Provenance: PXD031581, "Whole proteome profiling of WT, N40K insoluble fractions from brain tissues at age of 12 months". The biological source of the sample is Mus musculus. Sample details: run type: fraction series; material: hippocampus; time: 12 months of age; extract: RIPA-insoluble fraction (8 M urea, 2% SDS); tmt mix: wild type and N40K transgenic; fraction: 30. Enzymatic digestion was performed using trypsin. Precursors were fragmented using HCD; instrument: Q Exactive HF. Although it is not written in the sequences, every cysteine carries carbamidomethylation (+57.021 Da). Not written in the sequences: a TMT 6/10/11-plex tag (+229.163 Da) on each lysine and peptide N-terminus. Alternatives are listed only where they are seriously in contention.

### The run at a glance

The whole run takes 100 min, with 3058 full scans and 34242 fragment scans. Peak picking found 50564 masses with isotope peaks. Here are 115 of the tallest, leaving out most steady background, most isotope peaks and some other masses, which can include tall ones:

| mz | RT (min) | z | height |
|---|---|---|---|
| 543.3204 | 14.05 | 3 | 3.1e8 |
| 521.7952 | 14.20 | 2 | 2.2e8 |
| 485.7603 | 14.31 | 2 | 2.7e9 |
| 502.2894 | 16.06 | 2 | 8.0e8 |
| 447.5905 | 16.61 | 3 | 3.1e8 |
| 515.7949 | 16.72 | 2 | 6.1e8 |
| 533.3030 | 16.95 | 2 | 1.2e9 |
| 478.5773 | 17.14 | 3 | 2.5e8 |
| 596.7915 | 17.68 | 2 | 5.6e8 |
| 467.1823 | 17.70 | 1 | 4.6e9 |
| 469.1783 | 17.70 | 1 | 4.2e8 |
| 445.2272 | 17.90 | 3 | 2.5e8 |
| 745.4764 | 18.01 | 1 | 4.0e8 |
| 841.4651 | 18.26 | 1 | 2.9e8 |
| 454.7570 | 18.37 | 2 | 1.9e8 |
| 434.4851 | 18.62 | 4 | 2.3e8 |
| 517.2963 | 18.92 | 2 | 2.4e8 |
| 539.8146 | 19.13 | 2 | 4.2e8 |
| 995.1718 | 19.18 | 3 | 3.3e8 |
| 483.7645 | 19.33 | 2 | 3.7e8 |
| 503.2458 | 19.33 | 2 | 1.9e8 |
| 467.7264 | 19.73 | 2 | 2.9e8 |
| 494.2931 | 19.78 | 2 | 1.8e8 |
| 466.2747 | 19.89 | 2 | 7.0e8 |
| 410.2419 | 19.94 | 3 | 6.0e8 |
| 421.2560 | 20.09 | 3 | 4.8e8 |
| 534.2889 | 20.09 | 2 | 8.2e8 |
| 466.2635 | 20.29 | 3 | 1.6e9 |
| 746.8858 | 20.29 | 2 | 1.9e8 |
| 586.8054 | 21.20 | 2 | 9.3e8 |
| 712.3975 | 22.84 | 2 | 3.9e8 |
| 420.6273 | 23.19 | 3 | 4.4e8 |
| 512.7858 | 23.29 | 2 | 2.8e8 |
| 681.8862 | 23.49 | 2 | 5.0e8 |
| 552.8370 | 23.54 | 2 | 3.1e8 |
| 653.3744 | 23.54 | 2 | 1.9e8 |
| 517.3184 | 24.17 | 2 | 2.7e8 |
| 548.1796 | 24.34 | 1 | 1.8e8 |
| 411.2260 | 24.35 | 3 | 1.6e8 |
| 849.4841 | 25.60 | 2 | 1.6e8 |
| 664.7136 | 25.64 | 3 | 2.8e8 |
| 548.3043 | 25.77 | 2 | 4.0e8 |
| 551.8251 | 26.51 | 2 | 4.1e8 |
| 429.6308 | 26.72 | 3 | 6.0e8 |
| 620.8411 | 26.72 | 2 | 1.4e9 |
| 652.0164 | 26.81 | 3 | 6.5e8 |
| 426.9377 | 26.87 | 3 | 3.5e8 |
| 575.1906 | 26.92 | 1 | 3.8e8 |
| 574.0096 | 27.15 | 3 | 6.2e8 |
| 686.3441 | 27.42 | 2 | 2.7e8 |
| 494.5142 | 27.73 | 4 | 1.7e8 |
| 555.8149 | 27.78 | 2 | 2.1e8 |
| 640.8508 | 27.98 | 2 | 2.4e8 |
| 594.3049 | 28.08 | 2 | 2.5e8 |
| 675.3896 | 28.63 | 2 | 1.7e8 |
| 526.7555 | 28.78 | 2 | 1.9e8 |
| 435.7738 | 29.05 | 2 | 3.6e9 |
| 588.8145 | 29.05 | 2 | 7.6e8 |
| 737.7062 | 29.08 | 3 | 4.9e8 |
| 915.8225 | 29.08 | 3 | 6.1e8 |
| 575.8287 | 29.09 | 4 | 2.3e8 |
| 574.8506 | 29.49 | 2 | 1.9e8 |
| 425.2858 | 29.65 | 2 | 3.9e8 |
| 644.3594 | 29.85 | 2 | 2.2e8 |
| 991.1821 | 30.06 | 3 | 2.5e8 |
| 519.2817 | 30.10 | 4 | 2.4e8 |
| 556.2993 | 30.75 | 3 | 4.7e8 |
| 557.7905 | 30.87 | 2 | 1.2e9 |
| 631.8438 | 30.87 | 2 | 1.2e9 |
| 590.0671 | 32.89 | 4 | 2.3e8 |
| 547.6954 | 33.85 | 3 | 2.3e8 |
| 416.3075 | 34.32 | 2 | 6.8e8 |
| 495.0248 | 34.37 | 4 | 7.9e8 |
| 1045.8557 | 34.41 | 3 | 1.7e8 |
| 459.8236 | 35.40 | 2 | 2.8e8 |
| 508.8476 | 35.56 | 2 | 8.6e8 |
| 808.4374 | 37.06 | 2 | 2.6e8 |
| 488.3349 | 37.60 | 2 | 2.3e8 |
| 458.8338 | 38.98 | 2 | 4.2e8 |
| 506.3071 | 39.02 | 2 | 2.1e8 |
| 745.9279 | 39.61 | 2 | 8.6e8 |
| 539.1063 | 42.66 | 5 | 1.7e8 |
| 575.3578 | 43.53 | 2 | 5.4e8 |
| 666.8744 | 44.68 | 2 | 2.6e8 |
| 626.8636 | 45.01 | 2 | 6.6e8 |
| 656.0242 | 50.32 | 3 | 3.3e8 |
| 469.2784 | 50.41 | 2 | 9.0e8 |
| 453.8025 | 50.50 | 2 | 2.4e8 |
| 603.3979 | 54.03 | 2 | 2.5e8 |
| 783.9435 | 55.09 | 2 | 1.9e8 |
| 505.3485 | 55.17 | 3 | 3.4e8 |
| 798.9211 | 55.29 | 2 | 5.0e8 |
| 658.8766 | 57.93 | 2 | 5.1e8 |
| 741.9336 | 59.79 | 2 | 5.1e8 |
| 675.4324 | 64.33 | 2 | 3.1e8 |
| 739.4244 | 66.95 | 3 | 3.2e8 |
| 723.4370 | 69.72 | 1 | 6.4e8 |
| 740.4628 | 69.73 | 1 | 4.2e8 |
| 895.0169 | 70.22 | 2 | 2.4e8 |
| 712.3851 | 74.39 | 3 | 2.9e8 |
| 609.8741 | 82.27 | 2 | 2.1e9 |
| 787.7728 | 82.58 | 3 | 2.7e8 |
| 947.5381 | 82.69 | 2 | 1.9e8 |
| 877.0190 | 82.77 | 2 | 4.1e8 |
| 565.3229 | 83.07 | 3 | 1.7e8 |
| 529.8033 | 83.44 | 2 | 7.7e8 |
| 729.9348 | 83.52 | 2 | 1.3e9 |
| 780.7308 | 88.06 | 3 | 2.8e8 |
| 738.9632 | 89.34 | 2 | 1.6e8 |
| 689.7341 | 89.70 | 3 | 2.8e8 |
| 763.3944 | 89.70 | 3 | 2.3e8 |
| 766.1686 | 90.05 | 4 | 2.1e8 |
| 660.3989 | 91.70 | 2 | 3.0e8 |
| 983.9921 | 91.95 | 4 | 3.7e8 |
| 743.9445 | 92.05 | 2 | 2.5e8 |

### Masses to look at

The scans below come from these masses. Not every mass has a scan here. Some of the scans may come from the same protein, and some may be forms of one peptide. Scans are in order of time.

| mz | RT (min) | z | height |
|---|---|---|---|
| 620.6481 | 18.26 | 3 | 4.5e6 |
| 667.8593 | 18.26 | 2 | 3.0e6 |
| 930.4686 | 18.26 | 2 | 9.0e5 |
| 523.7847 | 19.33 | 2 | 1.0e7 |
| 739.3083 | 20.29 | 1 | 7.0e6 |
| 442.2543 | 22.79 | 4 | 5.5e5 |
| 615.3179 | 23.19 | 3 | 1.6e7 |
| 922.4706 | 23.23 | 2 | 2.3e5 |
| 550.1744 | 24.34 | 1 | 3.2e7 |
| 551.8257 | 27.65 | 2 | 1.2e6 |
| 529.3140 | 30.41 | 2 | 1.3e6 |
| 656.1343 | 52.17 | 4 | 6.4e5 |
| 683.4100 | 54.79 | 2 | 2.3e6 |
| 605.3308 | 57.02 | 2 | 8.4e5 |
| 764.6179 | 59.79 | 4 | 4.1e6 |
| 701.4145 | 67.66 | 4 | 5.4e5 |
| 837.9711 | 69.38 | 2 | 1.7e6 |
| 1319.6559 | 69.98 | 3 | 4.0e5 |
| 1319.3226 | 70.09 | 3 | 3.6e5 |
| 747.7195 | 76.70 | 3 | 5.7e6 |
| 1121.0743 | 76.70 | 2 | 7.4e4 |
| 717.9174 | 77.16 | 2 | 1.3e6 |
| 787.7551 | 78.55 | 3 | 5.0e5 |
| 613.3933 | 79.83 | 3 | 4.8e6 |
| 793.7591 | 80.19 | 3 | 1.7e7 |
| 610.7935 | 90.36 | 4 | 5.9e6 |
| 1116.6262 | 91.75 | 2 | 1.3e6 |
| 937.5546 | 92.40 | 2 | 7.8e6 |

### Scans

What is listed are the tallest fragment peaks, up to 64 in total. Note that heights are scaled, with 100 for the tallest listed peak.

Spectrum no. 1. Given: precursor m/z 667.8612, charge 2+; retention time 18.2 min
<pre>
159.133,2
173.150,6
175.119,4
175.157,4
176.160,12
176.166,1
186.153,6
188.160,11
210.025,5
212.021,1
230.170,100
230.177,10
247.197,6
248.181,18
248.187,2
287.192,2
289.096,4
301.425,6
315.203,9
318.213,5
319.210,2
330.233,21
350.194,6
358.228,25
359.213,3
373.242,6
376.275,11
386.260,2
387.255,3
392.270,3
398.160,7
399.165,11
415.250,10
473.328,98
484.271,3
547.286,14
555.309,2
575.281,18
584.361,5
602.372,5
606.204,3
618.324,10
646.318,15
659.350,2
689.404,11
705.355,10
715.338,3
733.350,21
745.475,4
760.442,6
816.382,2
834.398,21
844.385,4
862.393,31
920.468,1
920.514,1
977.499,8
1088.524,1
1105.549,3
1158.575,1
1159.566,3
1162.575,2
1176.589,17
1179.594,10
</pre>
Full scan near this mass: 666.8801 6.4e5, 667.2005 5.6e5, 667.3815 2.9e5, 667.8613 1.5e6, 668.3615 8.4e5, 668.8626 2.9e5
Match: QGCASEPK
Conf.: almost certain
Next best: n/a
Source protein: Transcription factor HIVEP2 (Hivep2, Q3UHF7)
Peak assignments: cleaved tag 230.170, int. GCA 289.096, a1 330.233, b1 358.228, y1 376.275, a2 387.255, b2 415.250, y2 473.328, a3 547.286, b3 575.281, y3-H2O 584.361, y3 602.372, a4 618.324, b4 646.318, parent-NH3++ 659.350, y4 689.404, a5 705.355, b5-H2O 715.338, b5 733.350, y5 760.442, a6 834.398, b6-H2O 844.385, b6 862.393, y6 920.468, y7 977.499

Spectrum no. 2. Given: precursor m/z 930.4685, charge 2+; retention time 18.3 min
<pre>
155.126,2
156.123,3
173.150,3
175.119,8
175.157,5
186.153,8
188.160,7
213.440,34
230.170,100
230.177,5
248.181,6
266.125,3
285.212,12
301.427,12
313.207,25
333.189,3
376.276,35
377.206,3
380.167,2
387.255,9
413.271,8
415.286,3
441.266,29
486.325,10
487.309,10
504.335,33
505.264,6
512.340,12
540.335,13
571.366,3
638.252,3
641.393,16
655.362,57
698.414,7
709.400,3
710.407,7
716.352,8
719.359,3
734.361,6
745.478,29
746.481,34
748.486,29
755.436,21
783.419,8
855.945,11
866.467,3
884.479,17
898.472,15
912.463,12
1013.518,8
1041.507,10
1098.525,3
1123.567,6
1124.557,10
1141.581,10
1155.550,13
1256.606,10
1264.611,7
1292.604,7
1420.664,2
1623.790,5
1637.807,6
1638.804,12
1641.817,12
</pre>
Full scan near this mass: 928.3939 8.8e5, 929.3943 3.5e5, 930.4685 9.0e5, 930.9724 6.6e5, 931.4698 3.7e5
Match: M[Oxidation]QVDQEEGGHQK
Conf.: almost certain
Next best: n/a
Source protein: Heat shock 70 kDa protein 4L (Hspa4l, P48722)
Peak assignments: cleaved tag 230.170, y1 376.276, b1 377.206, int. GGHQ 380.167, b2-CH4SO 441.266, y2-H2O 486.325, y2-NH3 487.309, y2 504.335, b2 505.264, b3-CH4SO 540.335, y3 641.393, b4-CH4SO 655.362, y4 698.414, b4 719.359, y5 755.436, b5-CH4SO 783.419, y6-H2O 866.467, y6 884.479, parent-CH4SO++ 898.472, b6-CH4SO 912.463, y7 1013.518, b7-CH4SO 1041.507, b8-CH4SO 1098.525, y8-H2O 1123.567, y8-NH3 1124.557, y8 1141.581, b9-CH4SO 1155.550, y9 1256.606, b10-CH4SO 1292.604, b11-CH4SO 1420.664

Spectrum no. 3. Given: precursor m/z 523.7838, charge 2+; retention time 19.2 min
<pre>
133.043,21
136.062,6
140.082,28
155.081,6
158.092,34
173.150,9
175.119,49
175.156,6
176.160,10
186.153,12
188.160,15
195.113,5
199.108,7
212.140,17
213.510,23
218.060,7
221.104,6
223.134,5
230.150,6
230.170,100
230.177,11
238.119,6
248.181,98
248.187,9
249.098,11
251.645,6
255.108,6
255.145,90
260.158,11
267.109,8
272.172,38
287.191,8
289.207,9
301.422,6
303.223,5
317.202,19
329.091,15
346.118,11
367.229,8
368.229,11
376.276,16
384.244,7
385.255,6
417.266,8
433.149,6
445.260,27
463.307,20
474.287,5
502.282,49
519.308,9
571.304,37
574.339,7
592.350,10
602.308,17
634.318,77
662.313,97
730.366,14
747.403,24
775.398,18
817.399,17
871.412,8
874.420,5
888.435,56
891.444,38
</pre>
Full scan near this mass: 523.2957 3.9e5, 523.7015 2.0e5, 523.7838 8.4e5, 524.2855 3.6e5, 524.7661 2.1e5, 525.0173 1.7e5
Match: SQGCLPR
Conf.: almost certain
Next best: n/a
Source protein: Regulator of G-protein signaling 14 (Rgs14, P97492)
Peak assignments: immonium C(cam) 133.043, y1-NH3 158.092, y1 175.119, cleaved tag 230.170, y2-NH3 255.145, y2 272.172, a1 289.207, b1 317.202, int. QGC 346.118, y3-NH3 368.229, y3 385.255, a2 417.266, b2 445.260, a3 474.287, b3 502.282, y5 602.308, a4 634.318, b4 662.313, y6 730.366, a5 747.403, b5 775.398

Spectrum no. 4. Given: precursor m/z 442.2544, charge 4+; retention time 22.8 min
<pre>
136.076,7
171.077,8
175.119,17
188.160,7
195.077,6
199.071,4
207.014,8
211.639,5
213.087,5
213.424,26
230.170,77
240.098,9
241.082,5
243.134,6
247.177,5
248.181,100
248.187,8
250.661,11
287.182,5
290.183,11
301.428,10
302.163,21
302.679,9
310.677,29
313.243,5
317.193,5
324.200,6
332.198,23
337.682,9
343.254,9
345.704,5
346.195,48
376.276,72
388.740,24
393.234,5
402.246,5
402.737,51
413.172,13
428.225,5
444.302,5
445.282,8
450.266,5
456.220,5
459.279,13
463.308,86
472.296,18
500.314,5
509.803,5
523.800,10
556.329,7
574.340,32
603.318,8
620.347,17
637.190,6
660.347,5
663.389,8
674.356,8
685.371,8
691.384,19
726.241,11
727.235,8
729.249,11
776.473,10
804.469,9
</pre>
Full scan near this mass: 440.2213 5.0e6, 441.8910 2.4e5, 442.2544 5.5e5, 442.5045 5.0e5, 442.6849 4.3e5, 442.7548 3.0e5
Match: RD[Dehydrated]HALLEEQSK
Conf.: highly likely
Next best: n/a
Source protein: Alpha-actinin-4 (Actn4, P57780)
Peak assignments: cleaved tag 230.170, int. LE 243.134, y3-H2O++ 287.182, b3-NH3++ 302.163, b3++ 310.677, b4-NH3++ 337.682, b4++ 346.195, y1 376.276, b5++ 402.737, b6++ 459.279, y2 463.308, b7++ 523.800, y3-NH3 574.340, b3-NH3 603.318, b3 620.347, a4 663.389, b4-NH3 674.356, b4 691.384, a5 776.473, b5 804.469

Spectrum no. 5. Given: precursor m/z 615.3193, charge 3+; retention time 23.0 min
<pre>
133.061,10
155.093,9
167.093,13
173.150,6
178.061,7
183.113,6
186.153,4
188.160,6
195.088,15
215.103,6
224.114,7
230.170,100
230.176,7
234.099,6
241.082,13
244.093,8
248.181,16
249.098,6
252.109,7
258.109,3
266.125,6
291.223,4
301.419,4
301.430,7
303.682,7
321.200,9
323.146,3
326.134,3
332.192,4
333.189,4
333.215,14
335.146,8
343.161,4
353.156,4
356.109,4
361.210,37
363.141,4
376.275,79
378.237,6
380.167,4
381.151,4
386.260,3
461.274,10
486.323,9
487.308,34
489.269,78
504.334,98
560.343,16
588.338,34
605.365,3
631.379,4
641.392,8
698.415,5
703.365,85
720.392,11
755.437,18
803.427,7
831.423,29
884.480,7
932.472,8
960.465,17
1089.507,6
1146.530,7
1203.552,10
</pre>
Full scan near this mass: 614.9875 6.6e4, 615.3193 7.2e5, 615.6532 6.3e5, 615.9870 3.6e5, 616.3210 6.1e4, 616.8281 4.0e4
Relative to scan 2, this peptide measures about 15.99 Da lighter. The peaks in common include scan 2's y1, y2, y3, y4, y5 and y6. Moved by the same mass: that scan's b1 to 361.210, b2 to 489.269, b4 to 703.365.
Match: MQVDQEEGGHQK
Conf.: almost certain
Next best: n/a
Source protein: Heat shock 70 kDa protein 4L (Hspa4l, P48722)
Peak assignments: int. GH-CO 167.093, int. GH 195.088, int. VD 215.103, cleaved tag 230.170, int. DQ 244.093, int. GGH 252.109, int. QE 258.109, int. HQ 266.125, y3++ 321.200, int. GHQ 323.146, a1 333.215, int. QVD 343.161, b1 361.210, y1 376.275, int. GGHQ 380.167, int. EGGH 381.151, a2 461.274, y2-H2O 486.323, y2-NH3 487.308, b2 489.269, y2 504.334, a3 560.343, b3 588.338, y3 641.392, y4 698.415, b4 703.365, y5 755.437, a5 803.427, b5 831.423, y6 884.480, a6 932.472, b6 960.465, b7 1089.507, b8 1146.530, b9 1203.552

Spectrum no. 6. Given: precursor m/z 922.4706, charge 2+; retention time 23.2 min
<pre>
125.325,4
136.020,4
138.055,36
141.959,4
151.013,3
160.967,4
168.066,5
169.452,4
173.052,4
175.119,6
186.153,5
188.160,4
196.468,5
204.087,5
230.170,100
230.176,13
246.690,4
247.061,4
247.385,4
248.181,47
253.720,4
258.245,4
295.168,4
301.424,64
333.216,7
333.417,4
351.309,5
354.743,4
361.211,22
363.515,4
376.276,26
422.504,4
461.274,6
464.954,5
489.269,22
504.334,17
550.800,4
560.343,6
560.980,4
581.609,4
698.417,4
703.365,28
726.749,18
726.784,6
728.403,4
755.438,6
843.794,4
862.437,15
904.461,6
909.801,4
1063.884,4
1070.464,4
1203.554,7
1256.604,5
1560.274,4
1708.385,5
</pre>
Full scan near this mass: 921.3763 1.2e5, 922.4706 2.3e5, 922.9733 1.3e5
The same neutral mass as scan 5, at another charge and at about the same time. Recurring here: scan 5's b1, b2, b4, b9, y1, y2, y4 and y5.
Match: MQVDQEEGGHQK
Conf.: almost certain
Next best: n/a
Source protein: Heat shock 70 kDa protein 4L (Hspa4l, P48722)
Peak assignments: cleaved tag 230.170, a1 333.216, b1 361.211, y1 376.276, a2 461.274, b2 489.269, y2 504.334, a3 560.343, y4 698.417, b4 703.365, y5 755.438, b9 1203.554, y9 1256.604

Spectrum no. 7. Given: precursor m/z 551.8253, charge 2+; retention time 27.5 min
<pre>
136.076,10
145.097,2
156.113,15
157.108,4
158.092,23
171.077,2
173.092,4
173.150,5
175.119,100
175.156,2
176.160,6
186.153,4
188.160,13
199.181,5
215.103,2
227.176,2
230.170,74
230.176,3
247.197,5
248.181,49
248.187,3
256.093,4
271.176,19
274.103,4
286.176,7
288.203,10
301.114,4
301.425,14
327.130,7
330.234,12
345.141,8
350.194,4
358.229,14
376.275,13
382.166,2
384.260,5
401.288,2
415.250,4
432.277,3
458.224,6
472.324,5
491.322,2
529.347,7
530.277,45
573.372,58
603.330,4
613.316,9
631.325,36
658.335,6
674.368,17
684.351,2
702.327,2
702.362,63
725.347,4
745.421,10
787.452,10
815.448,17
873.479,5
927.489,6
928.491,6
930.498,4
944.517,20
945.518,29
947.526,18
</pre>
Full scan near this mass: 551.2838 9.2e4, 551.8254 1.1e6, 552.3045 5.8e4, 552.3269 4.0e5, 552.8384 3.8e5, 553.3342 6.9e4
Match: QGDTAILR
Conf.: almost certain
Next best: n/a
Source protein: Limbic system-associated membrane protein (Lsamp, Q8BLK3)
Peak assignments: int. TA-CO 145.097, y1-H2O 157.108, y1-NH3 158.092, int. TA 173.092, y1 175.119, int. IL-CO 199.181, int. IL 227.176, cleaved tag 230.170, int. GDT-H2O 256.093, y2-NH3 271.176, int. GDT 274.103, int. TAI 286.176, y2 288.203, a1 330.234, int. GDTA 345.141, b1 358.229, y3-NH3 384.260, y3 401.288, b2 415.250, y4 472.324, b3 530.277, y5 573.372, a4 603.330, b4-H2O 613.316, b4 631.325, a5 674.368, b5-H2O 684.351, b5 702.362, y7 745.421, a6 787.452, b6 815.448

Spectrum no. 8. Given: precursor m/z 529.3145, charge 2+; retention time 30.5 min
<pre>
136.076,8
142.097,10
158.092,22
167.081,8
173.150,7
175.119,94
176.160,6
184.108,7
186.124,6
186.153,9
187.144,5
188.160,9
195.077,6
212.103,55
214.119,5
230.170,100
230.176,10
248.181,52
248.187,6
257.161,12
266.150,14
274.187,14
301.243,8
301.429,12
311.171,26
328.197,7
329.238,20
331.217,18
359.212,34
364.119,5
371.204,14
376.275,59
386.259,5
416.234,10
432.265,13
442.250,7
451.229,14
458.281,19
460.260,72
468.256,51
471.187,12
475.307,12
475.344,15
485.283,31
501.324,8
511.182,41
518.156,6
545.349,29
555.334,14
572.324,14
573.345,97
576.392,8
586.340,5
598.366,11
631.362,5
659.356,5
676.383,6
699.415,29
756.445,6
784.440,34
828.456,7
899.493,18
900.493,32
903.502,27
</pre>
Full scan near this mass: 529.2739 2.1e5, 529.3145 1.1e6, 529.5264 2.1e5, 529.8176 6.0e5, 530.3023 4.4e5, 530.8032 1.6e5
Match: ETLPNVR
Conf.: almost certain
Next best: n/a
Source protein: Protein Dr1 (Dr1, Q91WV0)
Peak assignments: y1-NH3 158.092, y1 175.119, int. PN-CO 184.108, int. NV-CO 186.124, int. PN 212.103, int. NV 214.119, cleaved tag 230.170, y2-NH3 257.161, y2 274.187, int. PNV 311.171, a1 331.217, b1 359.212, y3-NH3 371.204, a2 432.265, b2-H2O 442.250, b2 460.260, y4-NH3 468.256, y4 485.283, a3 545.349, b3-H2O 555.334, b3 573.345, y5 598.366, y6 699.415, a5 756.445, b5 784.440

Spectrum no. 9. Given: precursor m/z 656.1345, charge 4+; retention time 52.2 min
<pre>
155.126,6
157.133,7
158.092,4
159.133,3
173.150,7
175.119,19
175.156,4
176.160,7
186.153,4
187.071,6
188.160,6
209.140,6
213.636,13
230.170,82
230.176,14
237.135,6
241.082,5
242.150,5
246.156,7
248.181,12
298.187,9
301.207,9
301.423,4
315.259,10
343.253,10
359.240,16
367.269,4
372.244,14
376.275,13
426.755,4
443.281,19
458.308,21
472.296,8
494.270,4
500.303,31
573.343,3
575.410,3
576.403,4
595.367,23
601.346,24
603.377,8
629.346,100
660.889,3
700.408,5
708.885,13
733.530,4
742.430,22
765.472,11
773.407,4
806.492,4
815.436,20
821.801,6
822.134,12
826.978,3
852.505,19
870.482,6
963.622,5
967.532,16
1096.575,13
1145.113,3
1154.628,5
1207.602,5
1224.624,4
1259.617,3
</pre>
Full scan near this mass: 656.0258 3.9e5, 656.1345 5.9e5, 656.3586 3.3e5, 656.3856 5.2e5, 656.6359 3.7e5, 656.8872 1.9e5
Match: IEEVDKEDEITEKK
Conf.: almost certain
Next best: n/a
Source protein: Nucleolar protein 58 (Nop58, Q6DFW4)
Peak assignments: cleaved tag 230.170, a1 315.259, b1 343.253, y2++ 367.269, y1 376.275, b2 472.296, a3 573.343, b3 601.346, y6++ 603.377, y7++ 660.889, b4 700.408, b8++ 708.885, y2 733.530, b9++ 773.407, b5 815.436, y4 963.622
Further peaks fit a co-eluting peptide: AAAGELQEDSGLHVLAR (3+, m/z 656.02): y1 175.119, y2 246.156, y3 359.240, b2 372.244, b3 443.281, y4 458.308, b4 500.303, y5 595.367, b5 629.346, b6 742.430, y7 765.472, y8 852.505, b7 870.482, y9 967.532, y10 1096.575, y11 1224.624

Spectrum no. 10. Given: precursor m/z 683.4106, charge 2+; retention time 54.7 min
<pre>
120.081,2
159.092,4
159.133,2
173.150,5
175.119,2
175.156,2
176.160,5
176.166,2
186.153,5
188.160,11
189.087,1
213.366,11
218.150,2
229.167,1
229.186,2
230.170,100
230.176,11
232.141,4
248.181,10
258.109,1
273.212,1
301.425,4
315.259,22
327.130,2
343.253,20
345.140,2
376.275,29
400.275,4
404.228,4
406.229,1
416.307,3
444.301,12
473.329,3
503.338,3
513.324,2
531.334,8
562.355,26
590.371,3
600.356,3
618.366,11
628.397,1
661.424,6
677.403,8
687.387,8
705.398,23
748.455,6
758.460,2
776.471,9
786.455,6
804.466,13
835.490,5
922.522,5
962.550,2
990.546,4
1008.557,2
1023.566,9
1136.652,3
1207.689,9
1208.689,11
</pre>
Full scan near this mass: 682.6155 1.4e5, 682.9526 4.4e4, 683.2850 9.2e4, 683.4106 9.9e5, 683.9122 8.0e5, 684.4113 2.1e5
Match: LTSSSVWK
Conf.: almost certain
Next best: n/a
Source protein: Transcription factor HIVEP2 (Hivep2, Q3UHF7)
Peak assignments: immonium W 159.092, int. TS 189.087, cleaved tag 230.170, a1 315.259, b1 343.253, y1 376.275, a2 416.307, b2 444.301, a3 503.338, b3-H2O 513.324, b3 531.334, y2 562.355, a4 590.371, b4-H2O 600.356, b4 618.366, y3 661.424, a5 677.403, b5-H2O 687.387, b5 705.398, y4 748.455, a6 776.471, b6-H2O 786.455, b6 804.466, y5 835.490, y6 922.522, a7 962.550, b7 990.546, y7 1023.566

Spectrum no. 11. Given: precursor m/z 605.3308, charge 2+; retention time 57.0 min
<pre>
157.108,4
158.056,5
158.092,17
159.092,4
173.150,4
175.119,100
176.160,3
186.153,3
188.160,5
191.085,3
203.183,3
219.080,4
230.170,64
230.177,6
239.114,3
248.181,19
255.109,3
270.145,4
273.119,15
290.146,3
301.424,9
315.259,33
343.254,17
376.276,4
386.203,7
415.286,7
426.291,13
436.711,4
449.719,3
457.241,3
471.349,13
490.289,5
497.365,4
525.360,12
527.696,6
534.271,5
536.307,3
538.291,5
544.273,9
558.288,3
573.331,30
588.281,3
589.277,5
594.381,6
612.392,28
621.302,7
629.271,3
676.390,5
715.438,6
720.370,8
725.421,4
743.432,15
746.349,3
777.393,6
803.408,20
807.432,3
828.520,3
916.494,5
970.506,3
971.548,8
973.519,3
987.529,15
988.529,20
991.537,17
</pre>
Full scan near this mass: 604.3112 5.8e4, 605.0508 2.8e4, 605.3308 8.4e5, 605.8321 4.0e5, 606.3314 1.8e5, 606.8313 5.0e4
Match: LM[Oxidation]VSMLDR
Conf.: almost certain
Next best: n/a
Source protein: Sorcin (Sri, Q6P069)
Peak assignments: y1-H2O 157.108, y1-NH3 158.092, y1 175.119, cleaved tag 230.170, y2-NH3 273.119, y2 290.146, a1 315.259, b1 343.254, y3-NH3 386.203, b2-CH4SO 426.291, b2 490.289, b3-CH4SO 525.360, y4 534.271, parent-CH4SO++ 573.331, b4-CH4SO 612.392, y5 621.302, b4 676.390, y6 720.370, b5-CH4SO 743.432, y7-CH4SO 803.408, b5 807.432, b7-CH4SO 971.548

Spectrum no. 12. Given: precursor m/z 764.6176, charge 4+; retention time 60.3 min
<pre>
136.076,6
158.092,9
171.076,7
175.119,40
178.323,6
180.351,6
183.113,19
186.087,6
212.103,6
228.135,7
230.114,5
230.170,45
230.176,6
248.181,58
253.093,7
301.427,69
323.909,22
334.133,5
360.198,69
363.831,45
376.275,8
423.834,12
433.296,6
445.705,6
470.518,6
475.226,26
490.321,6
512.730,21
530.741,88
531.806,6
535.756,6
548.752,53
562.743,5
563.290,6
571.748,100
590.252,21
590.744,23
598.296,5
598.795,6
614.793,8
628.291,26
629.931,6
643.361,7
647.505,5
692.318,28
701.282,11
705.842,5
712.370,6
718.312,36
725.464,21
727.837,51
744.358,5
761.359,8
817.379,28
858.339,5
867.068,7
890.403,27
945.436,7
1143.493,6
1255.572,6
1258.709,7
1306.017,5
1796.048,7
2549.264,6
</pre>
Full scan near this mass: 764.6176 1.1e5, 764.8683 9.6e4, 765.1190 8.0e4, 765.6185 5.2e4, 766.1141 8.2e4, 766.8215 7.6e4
Match: HCAYEHDIQALSTQVQQVQDDGQR
Conf.: almost certain
Next best: n/a
Source protein: Spectrin beta chain (Sptbn2, Q68FG2)
Peak assignments: immonium Y 136.076, y1-NH3 158.092, y1 175.119, int. GQ 186.087, int. TQ-H2O 212.103, int. QV 228.135, int. TQ 230.114, cleaved tag 230.170, int. HD 253.093, y3 360.198, b5++ 445.705, y4 475.226, b7-H2O++ 562.743, b7++ 571.748, y5 590.252, b3 598.296, b8++ 628.291, b9++ 692.318, y6-NH3 701.282, y6 718.312, b10++ 727.837, b4 761.359, y7 817.379, b5 890.403, y8 945.436, b8 1255.572

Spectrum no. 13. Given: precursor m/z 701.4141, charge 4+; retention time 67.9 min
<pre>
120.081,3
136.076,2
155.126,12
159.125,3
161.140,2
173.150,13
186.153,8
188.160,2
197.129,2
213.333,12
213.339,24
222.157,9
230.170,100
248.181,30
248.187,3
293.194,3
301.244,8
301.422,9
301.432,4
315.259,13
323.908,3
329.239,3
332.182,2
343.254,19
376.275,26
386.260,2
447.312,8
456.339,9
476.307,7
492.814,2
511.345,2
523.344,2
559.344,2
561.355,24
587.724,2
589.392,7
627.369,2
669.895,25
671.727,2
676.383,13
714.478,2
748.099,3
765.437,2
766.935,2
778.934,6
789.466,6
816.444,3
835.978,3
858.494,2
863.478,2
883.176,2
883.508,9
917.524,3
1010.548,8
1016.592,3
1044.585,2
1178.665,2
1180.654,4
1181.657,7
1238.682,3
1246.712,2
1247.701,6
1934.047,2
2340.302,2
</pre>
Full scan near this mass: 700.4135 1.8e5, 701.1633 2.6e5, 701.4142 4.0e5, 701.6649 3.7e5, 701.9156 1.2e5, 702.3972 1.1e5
Match: ILCGKSENGRLVVQIDNAK picked at isotope +1
Conf.: highly likely
Next best: n/a
Peak assignments: cleaved tag 230.170, a1 315.259, b1 343.254, y1 376.275, y2 447.312, b2 456.339, b6++ 559.344, y3 561.355, b14+++ 671.727, y4 676.383, b10-NH3++ 778.934, y5 789.466, y6 917.524, y7 1016.592, b7 1246.712

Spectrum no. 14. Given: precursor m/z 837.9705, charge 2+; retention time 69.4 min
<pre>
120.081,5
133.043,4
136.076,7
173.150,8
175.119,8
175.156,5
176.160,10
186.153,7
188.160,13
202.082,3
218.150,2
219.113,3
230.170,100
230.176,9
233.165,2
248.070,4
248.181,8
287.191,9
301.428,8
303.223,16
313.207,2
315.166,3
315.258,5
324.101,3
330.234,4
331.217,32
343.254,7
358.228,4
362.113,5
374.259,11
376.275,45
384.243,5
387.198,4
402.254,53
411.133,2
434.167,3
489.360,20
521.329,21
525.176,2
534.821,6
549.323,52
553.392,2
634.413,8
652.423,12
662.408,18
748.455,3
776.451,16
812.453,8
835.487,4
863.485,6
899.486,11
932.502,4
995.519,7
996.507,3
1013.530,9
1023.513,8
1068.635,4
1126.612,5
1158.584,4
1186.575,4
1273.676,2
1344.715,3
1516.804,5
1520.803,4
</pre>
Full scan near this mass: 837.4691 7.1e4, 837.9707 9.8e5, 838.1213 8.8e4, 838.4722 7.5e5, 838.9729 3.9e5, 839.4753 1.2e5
Match: TAFINSCYIK
Conf.: almost certain
Next best: n/a
Source protein: Large ribosomal subunit protein mL44 (Mrpl44, Q9CY73)
Peak assignments: immonium F 120.081, immonium C(cam) 133.043, immonium Y 136.076, int. NS 202.082, int. AF 219.113, cleaved tag 230.170, int. SC 248.070, a1 303.223, int. INS 315.166, int. CY 324.101, b1 331.217, int. NSC 362.113, a2 374.259, y1 376.275, b2-H2O 384.243, b2 402.254, int. SCY 411.133, y2 489.360, a3 521.329, int. NSCY 525.176, b3 549.323, y3-H2O 634.413, y3 652.423, b4 662.408, a5 748.455, b5 776.451, y4 812.453, a6 835.487, b6 863.485, y5 899.486, y6-H2O 995.519, y6-NH3 996.507, y6 1013.530, b7 1023.513, y7 1126.612, a8 1158.584, b8 1186.575, y8 1273.676, y9 1344.715

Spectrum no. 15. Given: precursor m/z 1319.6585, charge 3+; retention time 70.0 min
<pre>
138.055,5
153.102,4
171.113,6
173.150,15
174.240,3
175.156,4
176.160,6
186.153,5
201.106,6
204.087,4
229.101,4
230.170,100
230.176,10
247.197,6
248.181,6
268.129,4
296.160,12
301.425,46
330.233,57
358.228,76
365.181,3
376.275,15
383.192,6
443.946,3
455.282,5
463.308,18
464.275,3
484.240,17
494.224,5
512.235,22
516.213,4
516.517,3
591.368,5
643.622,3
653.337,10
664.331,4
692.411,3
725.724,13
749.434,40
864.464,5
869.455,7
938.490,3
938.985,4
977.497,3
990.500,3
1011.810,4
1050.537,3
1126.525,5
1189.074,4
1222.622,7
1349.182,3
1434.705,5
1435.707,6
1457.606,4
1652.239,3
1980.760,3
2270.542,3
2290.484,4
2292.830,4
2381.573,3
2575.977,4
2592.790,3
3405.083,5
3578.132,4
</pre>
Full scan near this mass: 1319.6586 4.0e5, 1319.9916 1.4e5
Match: QPPTSEPMASQPEGSLVDGQRVPDTAWDGTQSK picked at isotope +2
Conf.: highly likely
Next best: n/a
Source protein: Spectrin beta chain (Sptbn2, Q68FG2)
Peak assignments: cleaved tag 230.170, int. PPT 296.160, a1 330.233, b1 358.228, y1 376.275, int. PPTS 383.192, b2 455.282, y2 463.308, int. PEGSL 484.240, int. PPTSE 512.235, y3 591.368, y4 692.411, y5 749.434, y6 864.464, b6 869.455, y7 1050.537, y9 1222.622, y11 1434.705, y11 isotope 1435.707

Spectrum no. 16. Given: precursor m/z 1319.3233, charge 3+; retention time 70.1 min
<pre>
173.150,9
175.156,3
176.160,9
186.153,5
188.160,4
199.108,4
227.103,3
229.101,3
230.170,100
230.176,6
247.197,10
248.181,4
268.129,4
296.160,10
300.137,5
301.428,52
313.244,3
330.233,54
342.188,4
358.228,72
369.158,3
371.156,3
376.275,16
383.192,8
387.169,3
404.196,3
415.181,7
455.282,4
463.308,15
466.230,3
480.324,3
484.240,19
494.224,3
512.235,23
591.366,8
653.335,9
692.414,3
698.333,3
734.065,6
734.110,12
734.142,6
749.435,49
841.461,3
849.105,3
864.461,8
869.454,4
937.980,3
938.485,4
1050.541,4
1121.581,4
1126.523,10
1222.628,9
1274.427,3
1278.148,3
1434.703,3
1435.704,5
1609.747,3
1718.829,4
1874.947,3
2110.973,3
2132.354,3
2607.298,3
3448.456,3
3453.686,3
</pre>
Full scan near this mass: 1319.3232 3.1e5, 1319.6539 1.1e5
Match: QPPTSEPMASQPEGSLVDGQRVPDTAWDGTQSK picked at isotope +1
Conf.: highly likely
Next best: n/a
Source protein: Spectrin beta chain (Sptbn2, Q68FG2)
Peak assignments: int. PT 199.108, int. EP 227.103, int. PM 229.101, cleaved tag 230.170, int. PPT 296.160, int. PMA 300.137, a1 330.233, int. GQR 342.188, b1 358.228, int. PEGS 371.156, y1 376.275, int. PPTS 383.192, int. PMAS 387.169, int. PTSE 415.181, b2 455.282, y2 463.308, int. PEGSL 484.240, int. PPTSE 512.235, y3 591.366, y4 692.414, y5 749.435, a6 841.461, y6 864.461, b6 869.454, y15++ 937.980, y15++ isotope 938.485, y7 1050.541, y8 1121.581, y9 1222.628, y11 1434.703, y11 isotope 1435.704, y15 1874.947

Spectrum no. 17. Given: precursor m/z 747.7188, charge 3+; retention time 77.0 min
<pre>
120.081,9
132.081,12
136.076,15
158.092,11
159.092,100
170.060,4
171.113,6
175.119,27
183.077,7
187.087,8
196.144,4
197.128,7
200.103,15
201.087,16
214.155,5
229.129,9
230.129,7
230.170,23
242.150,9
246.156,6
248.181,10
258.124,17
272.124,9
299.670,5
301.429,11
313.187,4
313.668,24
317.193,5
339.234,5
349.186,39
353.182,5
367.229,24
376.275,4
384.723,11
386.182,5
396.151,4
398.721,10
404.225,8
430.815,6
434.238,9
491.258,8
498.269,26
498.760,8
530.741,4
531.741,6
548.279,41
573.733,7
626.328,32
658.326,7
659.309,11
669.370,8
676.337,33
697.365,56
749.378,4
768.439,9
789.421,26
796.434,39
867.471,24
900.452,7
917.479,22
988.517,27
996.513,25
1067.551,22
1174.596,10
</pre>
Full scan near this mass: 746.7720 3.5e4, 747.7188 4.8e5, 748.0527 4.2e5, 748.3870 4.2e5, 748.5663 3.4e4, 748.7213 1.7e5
Match: HMQAVAEAWAQLQGSSAAR
Conf.: almost certain
Next best: n/a
Source protein: Spectrin beta chain (Sptbn2, Q68FG2)
Peak assignments: y1-NH3 158.092, immonium W 159.092, int. AV 171.113, y1 175.119, int. AE-H2O 183.077, int. QA 200.103, int. AE 201.087, int. QL-CO 214.155, y2-NH3 229.129, int. AW-CO 230.129, cleaved tag 230.170, int. QL 242.150, y2 246.156, int. AW 258.124, int. AEA 272.124, int. AQL 313.187, b3++ 313.668, y3 317.193, a1 339.234, b4++ 349.186, b1 367.229, int. WAQ 386.182, b5++ 398.721, y4 404.225, b6++ 434.238, y5 491.258, b2 498.269, b7++ 498.760, y6 548.279, b3 626.328, y7-H2O 658.326, y7-NH3 659.309, a4 669.370, y7 676.337, b4 697.365, a5 768.439, y8 789.421, b5 796.434, b6 867.471, y9-NH3 900.452, y9 917.479, y10 988.517, b7 996.513, b8 1067.551, y11 1174.596

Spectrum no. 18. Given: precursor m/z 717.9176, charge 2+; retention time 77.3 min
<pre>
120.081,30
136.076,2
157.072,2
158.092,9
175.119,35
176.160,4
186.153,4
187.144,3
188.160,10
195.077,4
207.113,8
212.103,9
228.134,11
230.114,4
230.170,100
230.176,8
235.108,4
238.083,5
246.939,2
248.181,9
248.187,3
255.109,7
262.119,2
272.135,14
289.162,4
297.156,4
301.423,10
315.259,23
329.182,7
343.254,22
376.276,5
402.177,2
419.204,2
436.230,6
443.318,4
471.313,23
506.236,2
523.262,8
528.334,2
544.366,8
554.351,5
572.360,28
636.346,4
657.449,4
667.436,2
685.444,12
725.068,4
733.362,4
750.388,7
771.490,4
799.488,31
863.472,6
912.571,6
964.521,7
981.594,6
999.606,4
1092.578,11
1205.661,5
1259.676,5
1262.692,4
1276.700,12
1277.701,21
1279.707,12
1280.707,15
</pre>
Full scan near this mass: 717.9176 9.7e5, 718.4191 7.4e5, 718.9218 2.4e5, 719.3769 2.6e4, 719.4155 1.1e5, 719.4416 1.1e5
Match: LQTINLSFNR
Conf.: almost certain
Next best: n/a
Source protein: Leucine-rich repeat-containing protein 40 (Lrrc40, Q9CRC8)
Peak assignments: immonium F 120.081, y1-NH3 158.092, y1 175.119, int. SF-CO 207.113, int. QT-H2O 212.103, int. IN 228.134, int. QT 230.114, cleaved tag 230.170, int. SF 235.108, int. FN 262.119, y2-NH3 272.135, y2 289.162, a1 315.259, int. TIN 329.182, b1 343.254, y3-NH3 419.204, y3 436.230, a2 443.318, b2 471.313, y4-NH3 506.236, y4 523.262, a3 544.366, b3-H2O 554.351, b3 572.360, y5 636.346, a4 657.449, b4-H2O 667.436, b4 685.444, y6-NH3 733.362, y6 750.388, a5 771.490, b5 799.488, y7 863.472, b6 912.571, y8 964.521, b7-H2O 981.594, b7 999.606, y9 1092.578

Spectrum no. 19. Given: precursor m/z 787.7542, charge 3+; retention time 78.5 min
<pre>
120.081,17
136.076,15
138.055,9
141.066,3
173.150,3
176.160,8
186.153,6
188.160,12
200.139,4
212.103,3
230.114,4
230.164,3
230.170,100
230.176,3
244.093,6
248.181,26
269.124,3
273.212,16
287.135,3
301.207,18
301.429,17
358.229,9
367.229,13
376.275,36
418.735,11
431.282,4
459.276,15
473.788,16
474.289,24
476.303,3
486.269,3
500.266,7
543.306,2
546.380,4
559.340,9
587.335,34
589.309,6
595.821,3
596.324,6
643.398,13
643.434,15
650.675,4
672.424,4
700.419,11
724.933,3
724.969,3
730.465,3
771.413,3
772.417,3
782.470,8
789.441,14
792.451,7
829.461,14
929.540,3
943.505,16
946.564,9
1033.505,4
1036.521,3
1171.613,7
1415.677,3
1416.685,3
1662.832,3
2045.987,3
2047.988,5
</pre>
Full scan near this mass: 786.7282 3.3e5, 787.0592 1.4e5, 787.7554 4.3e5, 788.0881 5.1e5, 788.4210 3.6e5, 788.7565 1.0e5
Match: AGTQIENIDEDFRD[Dehydrated]GLK
Conf.: highly likely
Next best: n/a
Source protein: Alpha-actinin-4 (Actn4, P57780)
Peak assignments: immonium F 120.081, cleaved tag 230.170, int. GTQ-H2O 269.124, a1 273.212, int. GTQ 287.135, b1 301.207, b2 358.229, y1 376.275, a3 431.282, b3 459.276, y6++ 473.788, y3 546.380, a4 559.340, b4 587.335, y8++ 595.821, y4 643.398, a5 672.424, b5 700.419, y5-NH3 782.470, b6 829.461, y6-NH3 929.540, b7 943.505, y6 946.564, b9 1171.613, b11 1415.677, b11 isotope 1416.685

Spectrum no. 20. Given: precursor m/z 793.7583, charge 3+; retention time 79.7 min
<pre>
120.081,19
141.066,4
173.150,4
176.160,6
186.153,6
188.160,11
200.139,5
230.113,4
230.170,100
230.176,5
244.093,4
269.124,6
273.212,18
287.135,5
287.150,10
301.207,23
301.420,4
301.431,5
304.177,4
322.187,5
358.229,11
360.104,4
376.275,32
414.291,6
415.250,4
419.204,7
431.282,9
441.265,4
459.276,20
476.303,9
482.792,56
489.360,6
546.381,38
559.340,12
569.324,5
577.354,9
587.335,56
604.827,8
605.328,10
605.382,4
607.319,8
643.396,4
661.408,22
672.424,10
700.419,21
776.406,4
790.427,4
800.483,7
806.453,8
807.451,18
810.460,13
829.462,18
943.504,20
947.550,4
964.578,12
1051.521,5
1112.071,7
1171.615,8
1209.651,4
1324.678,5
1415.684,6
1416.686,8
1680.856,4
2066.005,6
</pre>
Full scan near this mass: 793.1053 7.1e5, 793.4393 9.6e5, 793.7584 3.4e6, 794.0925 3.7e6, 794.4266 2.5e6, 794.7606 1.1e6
Compared with scan 19, the neutral mass is about 18.01 Da heavier. The peaks in common include that scan's b4, b5, b6, b7, b9, b11, y1 and y3. Shifted by that mass, divided by the ion's charge: that scan's y4 to 661.408, y6 to 964.578, y6++ to 482.792, y8++ to 604.827.
Match: AGTQIENIDEDFRDGLK
Conf.: almost certain
Next best: n/a
Source protein: Alpha-actinin-4 (Actn4, P57780)
Peak assignments: immonium F 120.081, int. TQ 230.113, cleaved tag 230.170, int. EN 244.093, int. GTQ-H2O 269.124, a1 273.212, int. GTQ 287.135, b1 301.207, int. FR 304.177, b2 358.229, int. DED 360.104, y1 376.275, int. DFR 419.204, a3 431.282, b3-H2O 441.265, b3 459.276, y6++ 482.792, y2 489.360, y3 546.381, a4 559.340, b4-H2O 569.324, b4 587.335, y8++ 604.827, y8++ isotope 605.328, y4-H2O 643.396, y4 661.408, a5 672.424, b5 700.419, y5-NH3 800.483, b6 829.462, b7 943.504, y6-NH3 947.550, y6 964.578, b9 1171.615, b11 1415.684, b11 isotope 1416.686

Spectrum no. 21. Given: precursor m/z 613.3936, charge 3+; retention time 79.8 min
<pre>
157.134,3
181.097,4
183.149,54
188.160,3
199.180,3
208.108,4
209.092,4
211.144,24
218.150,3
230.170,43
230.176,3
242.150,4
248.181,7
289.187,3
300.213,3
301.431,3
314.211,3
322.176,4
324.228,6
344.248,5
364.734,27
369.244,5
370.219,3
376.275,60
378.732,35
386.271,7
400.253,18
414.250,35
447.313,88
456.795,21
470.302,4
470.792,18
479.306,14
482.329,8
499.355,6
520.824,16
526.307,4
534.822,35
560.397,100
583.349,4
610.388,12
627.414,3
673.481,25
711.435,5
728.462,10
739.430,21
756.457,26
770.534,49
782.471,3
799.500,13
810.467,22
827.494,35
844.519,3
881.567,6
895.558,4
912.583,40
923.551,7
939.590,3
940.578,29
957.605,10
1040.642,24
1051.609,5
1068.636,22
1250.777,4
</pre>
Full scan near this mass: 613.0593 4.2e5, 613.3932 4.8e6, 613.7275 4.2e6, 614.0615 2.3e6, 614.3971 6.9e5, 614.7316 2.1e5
Match: RLQEALQPILAK
Conf.: almost certain
Next best: n/a
Source protein: Regulator of G-protein signaling 14 (Rgs14, P97492)
Peak assignments: int. PI-CO 183.149, int. PI 211.144, cleaved tag 230.170, int. LQ 242.150, b3++ 314.211, int. PIL 324.228, b4-NH3++ 370.219, y1 376.275, b4++ 378.732, b1 386.271, b5++ 414.250, y2 447.313, b6++ 470.792, b2-NH3 482.329, b2 499.355, b7-NH3++ 526.307, b7++ 534.822, y3 560.397, b8++ 583.349, b3-NH3 610.388, b3 627.414, y4 673.481, a4 728.462, b4-NH3 739.430, b4 756.457, y5 770.534, a5 799.500, b5-NH3 810.467, b5 827.494, y6-NH3 881.567, a6 912.583, b6-NH3 923.551, b6 940.578, a7 1040.642, b7-NH3 1051.609, b7 1068.636

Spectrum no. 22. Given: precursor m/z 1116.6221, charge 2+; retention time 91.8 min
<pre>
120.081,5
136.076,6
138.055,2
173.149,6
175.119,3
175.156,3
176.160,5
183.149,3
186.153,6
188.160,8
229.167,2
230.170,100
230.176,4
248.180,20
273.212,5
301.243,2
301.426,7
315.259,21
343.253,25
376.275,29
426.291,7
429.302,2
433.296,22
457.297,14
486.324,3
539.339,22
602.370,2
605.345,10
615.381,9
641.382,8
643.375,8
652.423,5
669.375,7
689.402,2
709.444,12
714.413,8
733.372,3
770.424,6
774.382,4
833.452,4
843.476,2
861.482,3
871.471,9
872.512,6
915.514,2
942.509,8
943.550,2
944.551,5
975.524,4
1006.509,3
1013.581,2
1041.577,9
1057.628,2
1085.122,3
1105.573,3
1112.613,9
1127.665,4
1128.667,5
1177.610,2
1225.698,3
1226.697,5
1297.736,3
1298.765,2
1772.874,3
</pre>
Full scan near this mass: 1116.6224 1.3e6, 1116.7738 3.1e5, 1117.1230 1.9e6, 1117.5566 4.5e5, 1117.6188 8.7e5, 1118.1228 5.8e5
Match: LM[Oxidation]NETTAVALAYGIYK
Conf.: almost certain
Next best: n/a
Source protein: Heat shock 70 kDa protein 4L (Hspa4l, P48722) (or a close relative)
Peak assignments: immonium Y 136.076, cleaved tag 230.170, a1 315.259, b1 343.253, y1 376.275, b2-CH4SO 426.291, y2 539.339, y3 652.423, b4-CH4SO 669.375, y4 709.444, b4 733.372, b5-CH4SO 770.424, b6-CH4SO 871.471, y5 872.512, b7-CH4SO 942.509, y6 943.550, b7 1006.509, b8-CH4SO 1041.577, b8 1105.573, b9-CH4SO 1112.613, y8 1127.665, y8 isotope 1128.667, b10-CH4SO 1225.698, b10-CH4SO isotope 1226.697

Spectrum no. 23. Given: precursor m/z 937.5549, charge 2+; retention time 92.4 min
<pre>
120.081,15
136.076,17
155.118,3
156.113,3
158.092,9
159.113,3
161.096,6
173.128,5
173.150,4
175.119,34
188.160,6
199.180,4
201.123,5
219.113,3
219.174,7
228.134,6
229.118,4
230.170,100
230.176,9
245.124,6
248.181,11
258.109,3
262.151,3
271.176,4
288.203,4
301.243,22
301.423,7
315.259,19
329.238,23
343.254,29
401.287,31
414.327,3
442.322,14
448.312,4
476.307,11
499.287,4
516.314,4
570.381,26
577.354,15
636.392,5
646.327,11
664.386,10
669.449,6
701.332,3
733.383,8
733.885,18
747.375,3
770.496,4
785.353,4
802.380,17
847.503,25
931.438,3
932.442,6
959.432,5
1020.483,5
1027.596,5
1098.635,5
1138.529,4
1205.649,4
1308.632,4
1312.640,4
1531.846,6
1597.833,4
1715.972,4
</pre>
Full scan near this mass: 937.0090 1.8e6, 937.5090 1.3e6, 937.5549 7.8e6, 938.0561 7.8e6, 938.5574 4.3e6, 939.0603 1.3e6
Match: IVQVTAADAFLDLIR
Conf.: almost certain
Next best: n/a
Source protein: Excitatory amino acid transporter 1 (Slc1a3, P56564)
Peak assignments: immonium F 120.081, y1-NH3 158.092, y1 175.119, cleaved tag 230.170, int. AAD 258.109, y2-NH3 271.176, y2 288.203, a1 315.259, b1 343.254, y3 401.287, a2 414.327, b2 442.322, y4-NH3 499.287, y4 516.314, b3 570.381, b4 669.449, b5 770.496, y7 847.503, b8 1027.596, b9 1098.635, y11 1205.649, y14 1531.846

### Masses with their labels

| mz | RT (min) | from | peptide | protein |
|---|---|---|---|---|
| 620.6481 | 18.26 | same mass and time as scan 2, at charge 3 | M[Oxidation]QVDQEEGGHQK | Hspa4l |
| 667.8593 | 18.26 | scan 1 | QGCASEPK | Hivep2 |
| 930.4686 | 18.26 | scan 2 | M[Oxidation]QVDQEEGGHQK | Hspa4l |
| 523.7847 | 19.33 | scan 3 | SQGCLPR | Rgs14 |
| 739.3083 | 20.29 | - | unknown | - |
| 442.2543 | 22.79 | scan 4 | RD[Dehydrated]HALLEEQSK | Actn4 |
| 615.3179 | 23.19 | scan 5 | MQVDQEEGGHQK | Hspa4l |
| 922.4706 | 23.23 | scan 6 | MQVDQEEGGHQK | Hspa4l |
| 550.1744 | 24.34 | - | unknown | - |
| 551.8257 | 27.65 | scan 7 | QGDTAILR | Lsamp |
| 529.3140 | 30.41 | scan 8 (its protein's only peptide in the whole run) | ETLPNVR | Dr1 (rests on one peptide) |
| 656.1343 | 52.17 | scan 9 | IEEVDKEDEITEKK | Nop58 |
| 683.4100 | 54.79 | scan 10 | LTSSSVWK | Hivep2 |
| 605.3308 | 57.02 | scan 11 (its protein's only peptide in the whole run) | LM[Oxidation]VSMLDR | Sri (rests on one peptide) |
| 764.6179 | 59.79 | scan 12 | HCAYEHDIQALSTQVQQVQDDGQR | Sptbn2 |
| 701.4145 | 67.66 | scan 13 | ILCGKSENGRLVVQIDNAK picked at isotope +1 | - |
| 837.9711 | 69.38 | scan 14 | TAFINSCYIK | Mrpl44 |
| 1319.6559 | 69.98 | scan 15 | QPPTSEPMASQPEGSLVDGQRVPDTAWDGTQSK picked at isotope +2 | Sptbn2 |
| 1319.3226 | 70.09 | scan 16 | QPPTSEPMASQPEGSLVDGQRVPDTAWDGTQSK picked at isotope +1 | Sptbn2 |
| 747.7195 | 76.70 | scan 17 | HMQAVAEAWAQLQGSSAAR | Sptbn2 |
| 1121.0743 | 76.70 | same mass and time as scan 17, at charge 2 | HMQAVAEAWAQLQGSSAAR | Sptbn2 |
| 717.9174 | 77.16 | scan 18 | LQTINLSFNR | Lrrc40 |
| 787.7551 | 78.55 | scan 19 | AGTQIENIDEDFRD[Dehydrated]GLK | Actn4 |
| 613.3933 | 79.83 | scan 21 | RLQEALQPILAK | Rgs14 |
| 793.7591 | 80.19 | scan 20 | AGTQIENIDEDFRDGLK | Actn4 |
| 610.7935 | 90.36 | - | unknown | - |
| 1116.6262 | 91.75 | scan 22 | LM[Oxidation]NETTAVALAYGIYK | Hspa4l (or a close relative) |
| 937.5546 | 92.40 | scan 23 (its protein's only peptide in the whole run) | IVQVTAADAFLDLIR | Slc1a3 (rests on one peptide) |

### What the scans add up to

- Scans 1 and 10: 2 peptides of Transcription factor HIVEP2 (Hivep2, Q3UHF7). These scans cover residues 1486-1493 and 1702-1709 of its 2430 residues.
- Scans 2, 5, 6 and 22: 2 peptides of Heat shock 70 kDa protein 4L (Hspa4l, P48722). These scans cover residues 170-185 and 528-539 of its 838 residues. 1 of the peptides could also come from a close relative.
- Scans 3 and 21: 2 peptides of Regulator of G-protein signaling 14 (Rgs14, P97492). These scans cover residues 397-408 and 462-468 of its 547 residues.
- Scans 4, 19 and 20: 2 peptides of Alpha-actinin-4 (Actn4, P57780). These scans cover residues 68-84 and 634-644 of its 912 residues.
- Scans 12, 15, 16 and 17: 3 peptides of Spectrin beta chain (Sptbn2, Q68FG2). These scans cover residues 1842-1865, 1881-1899 and 2097-2129 of its 2388 residues.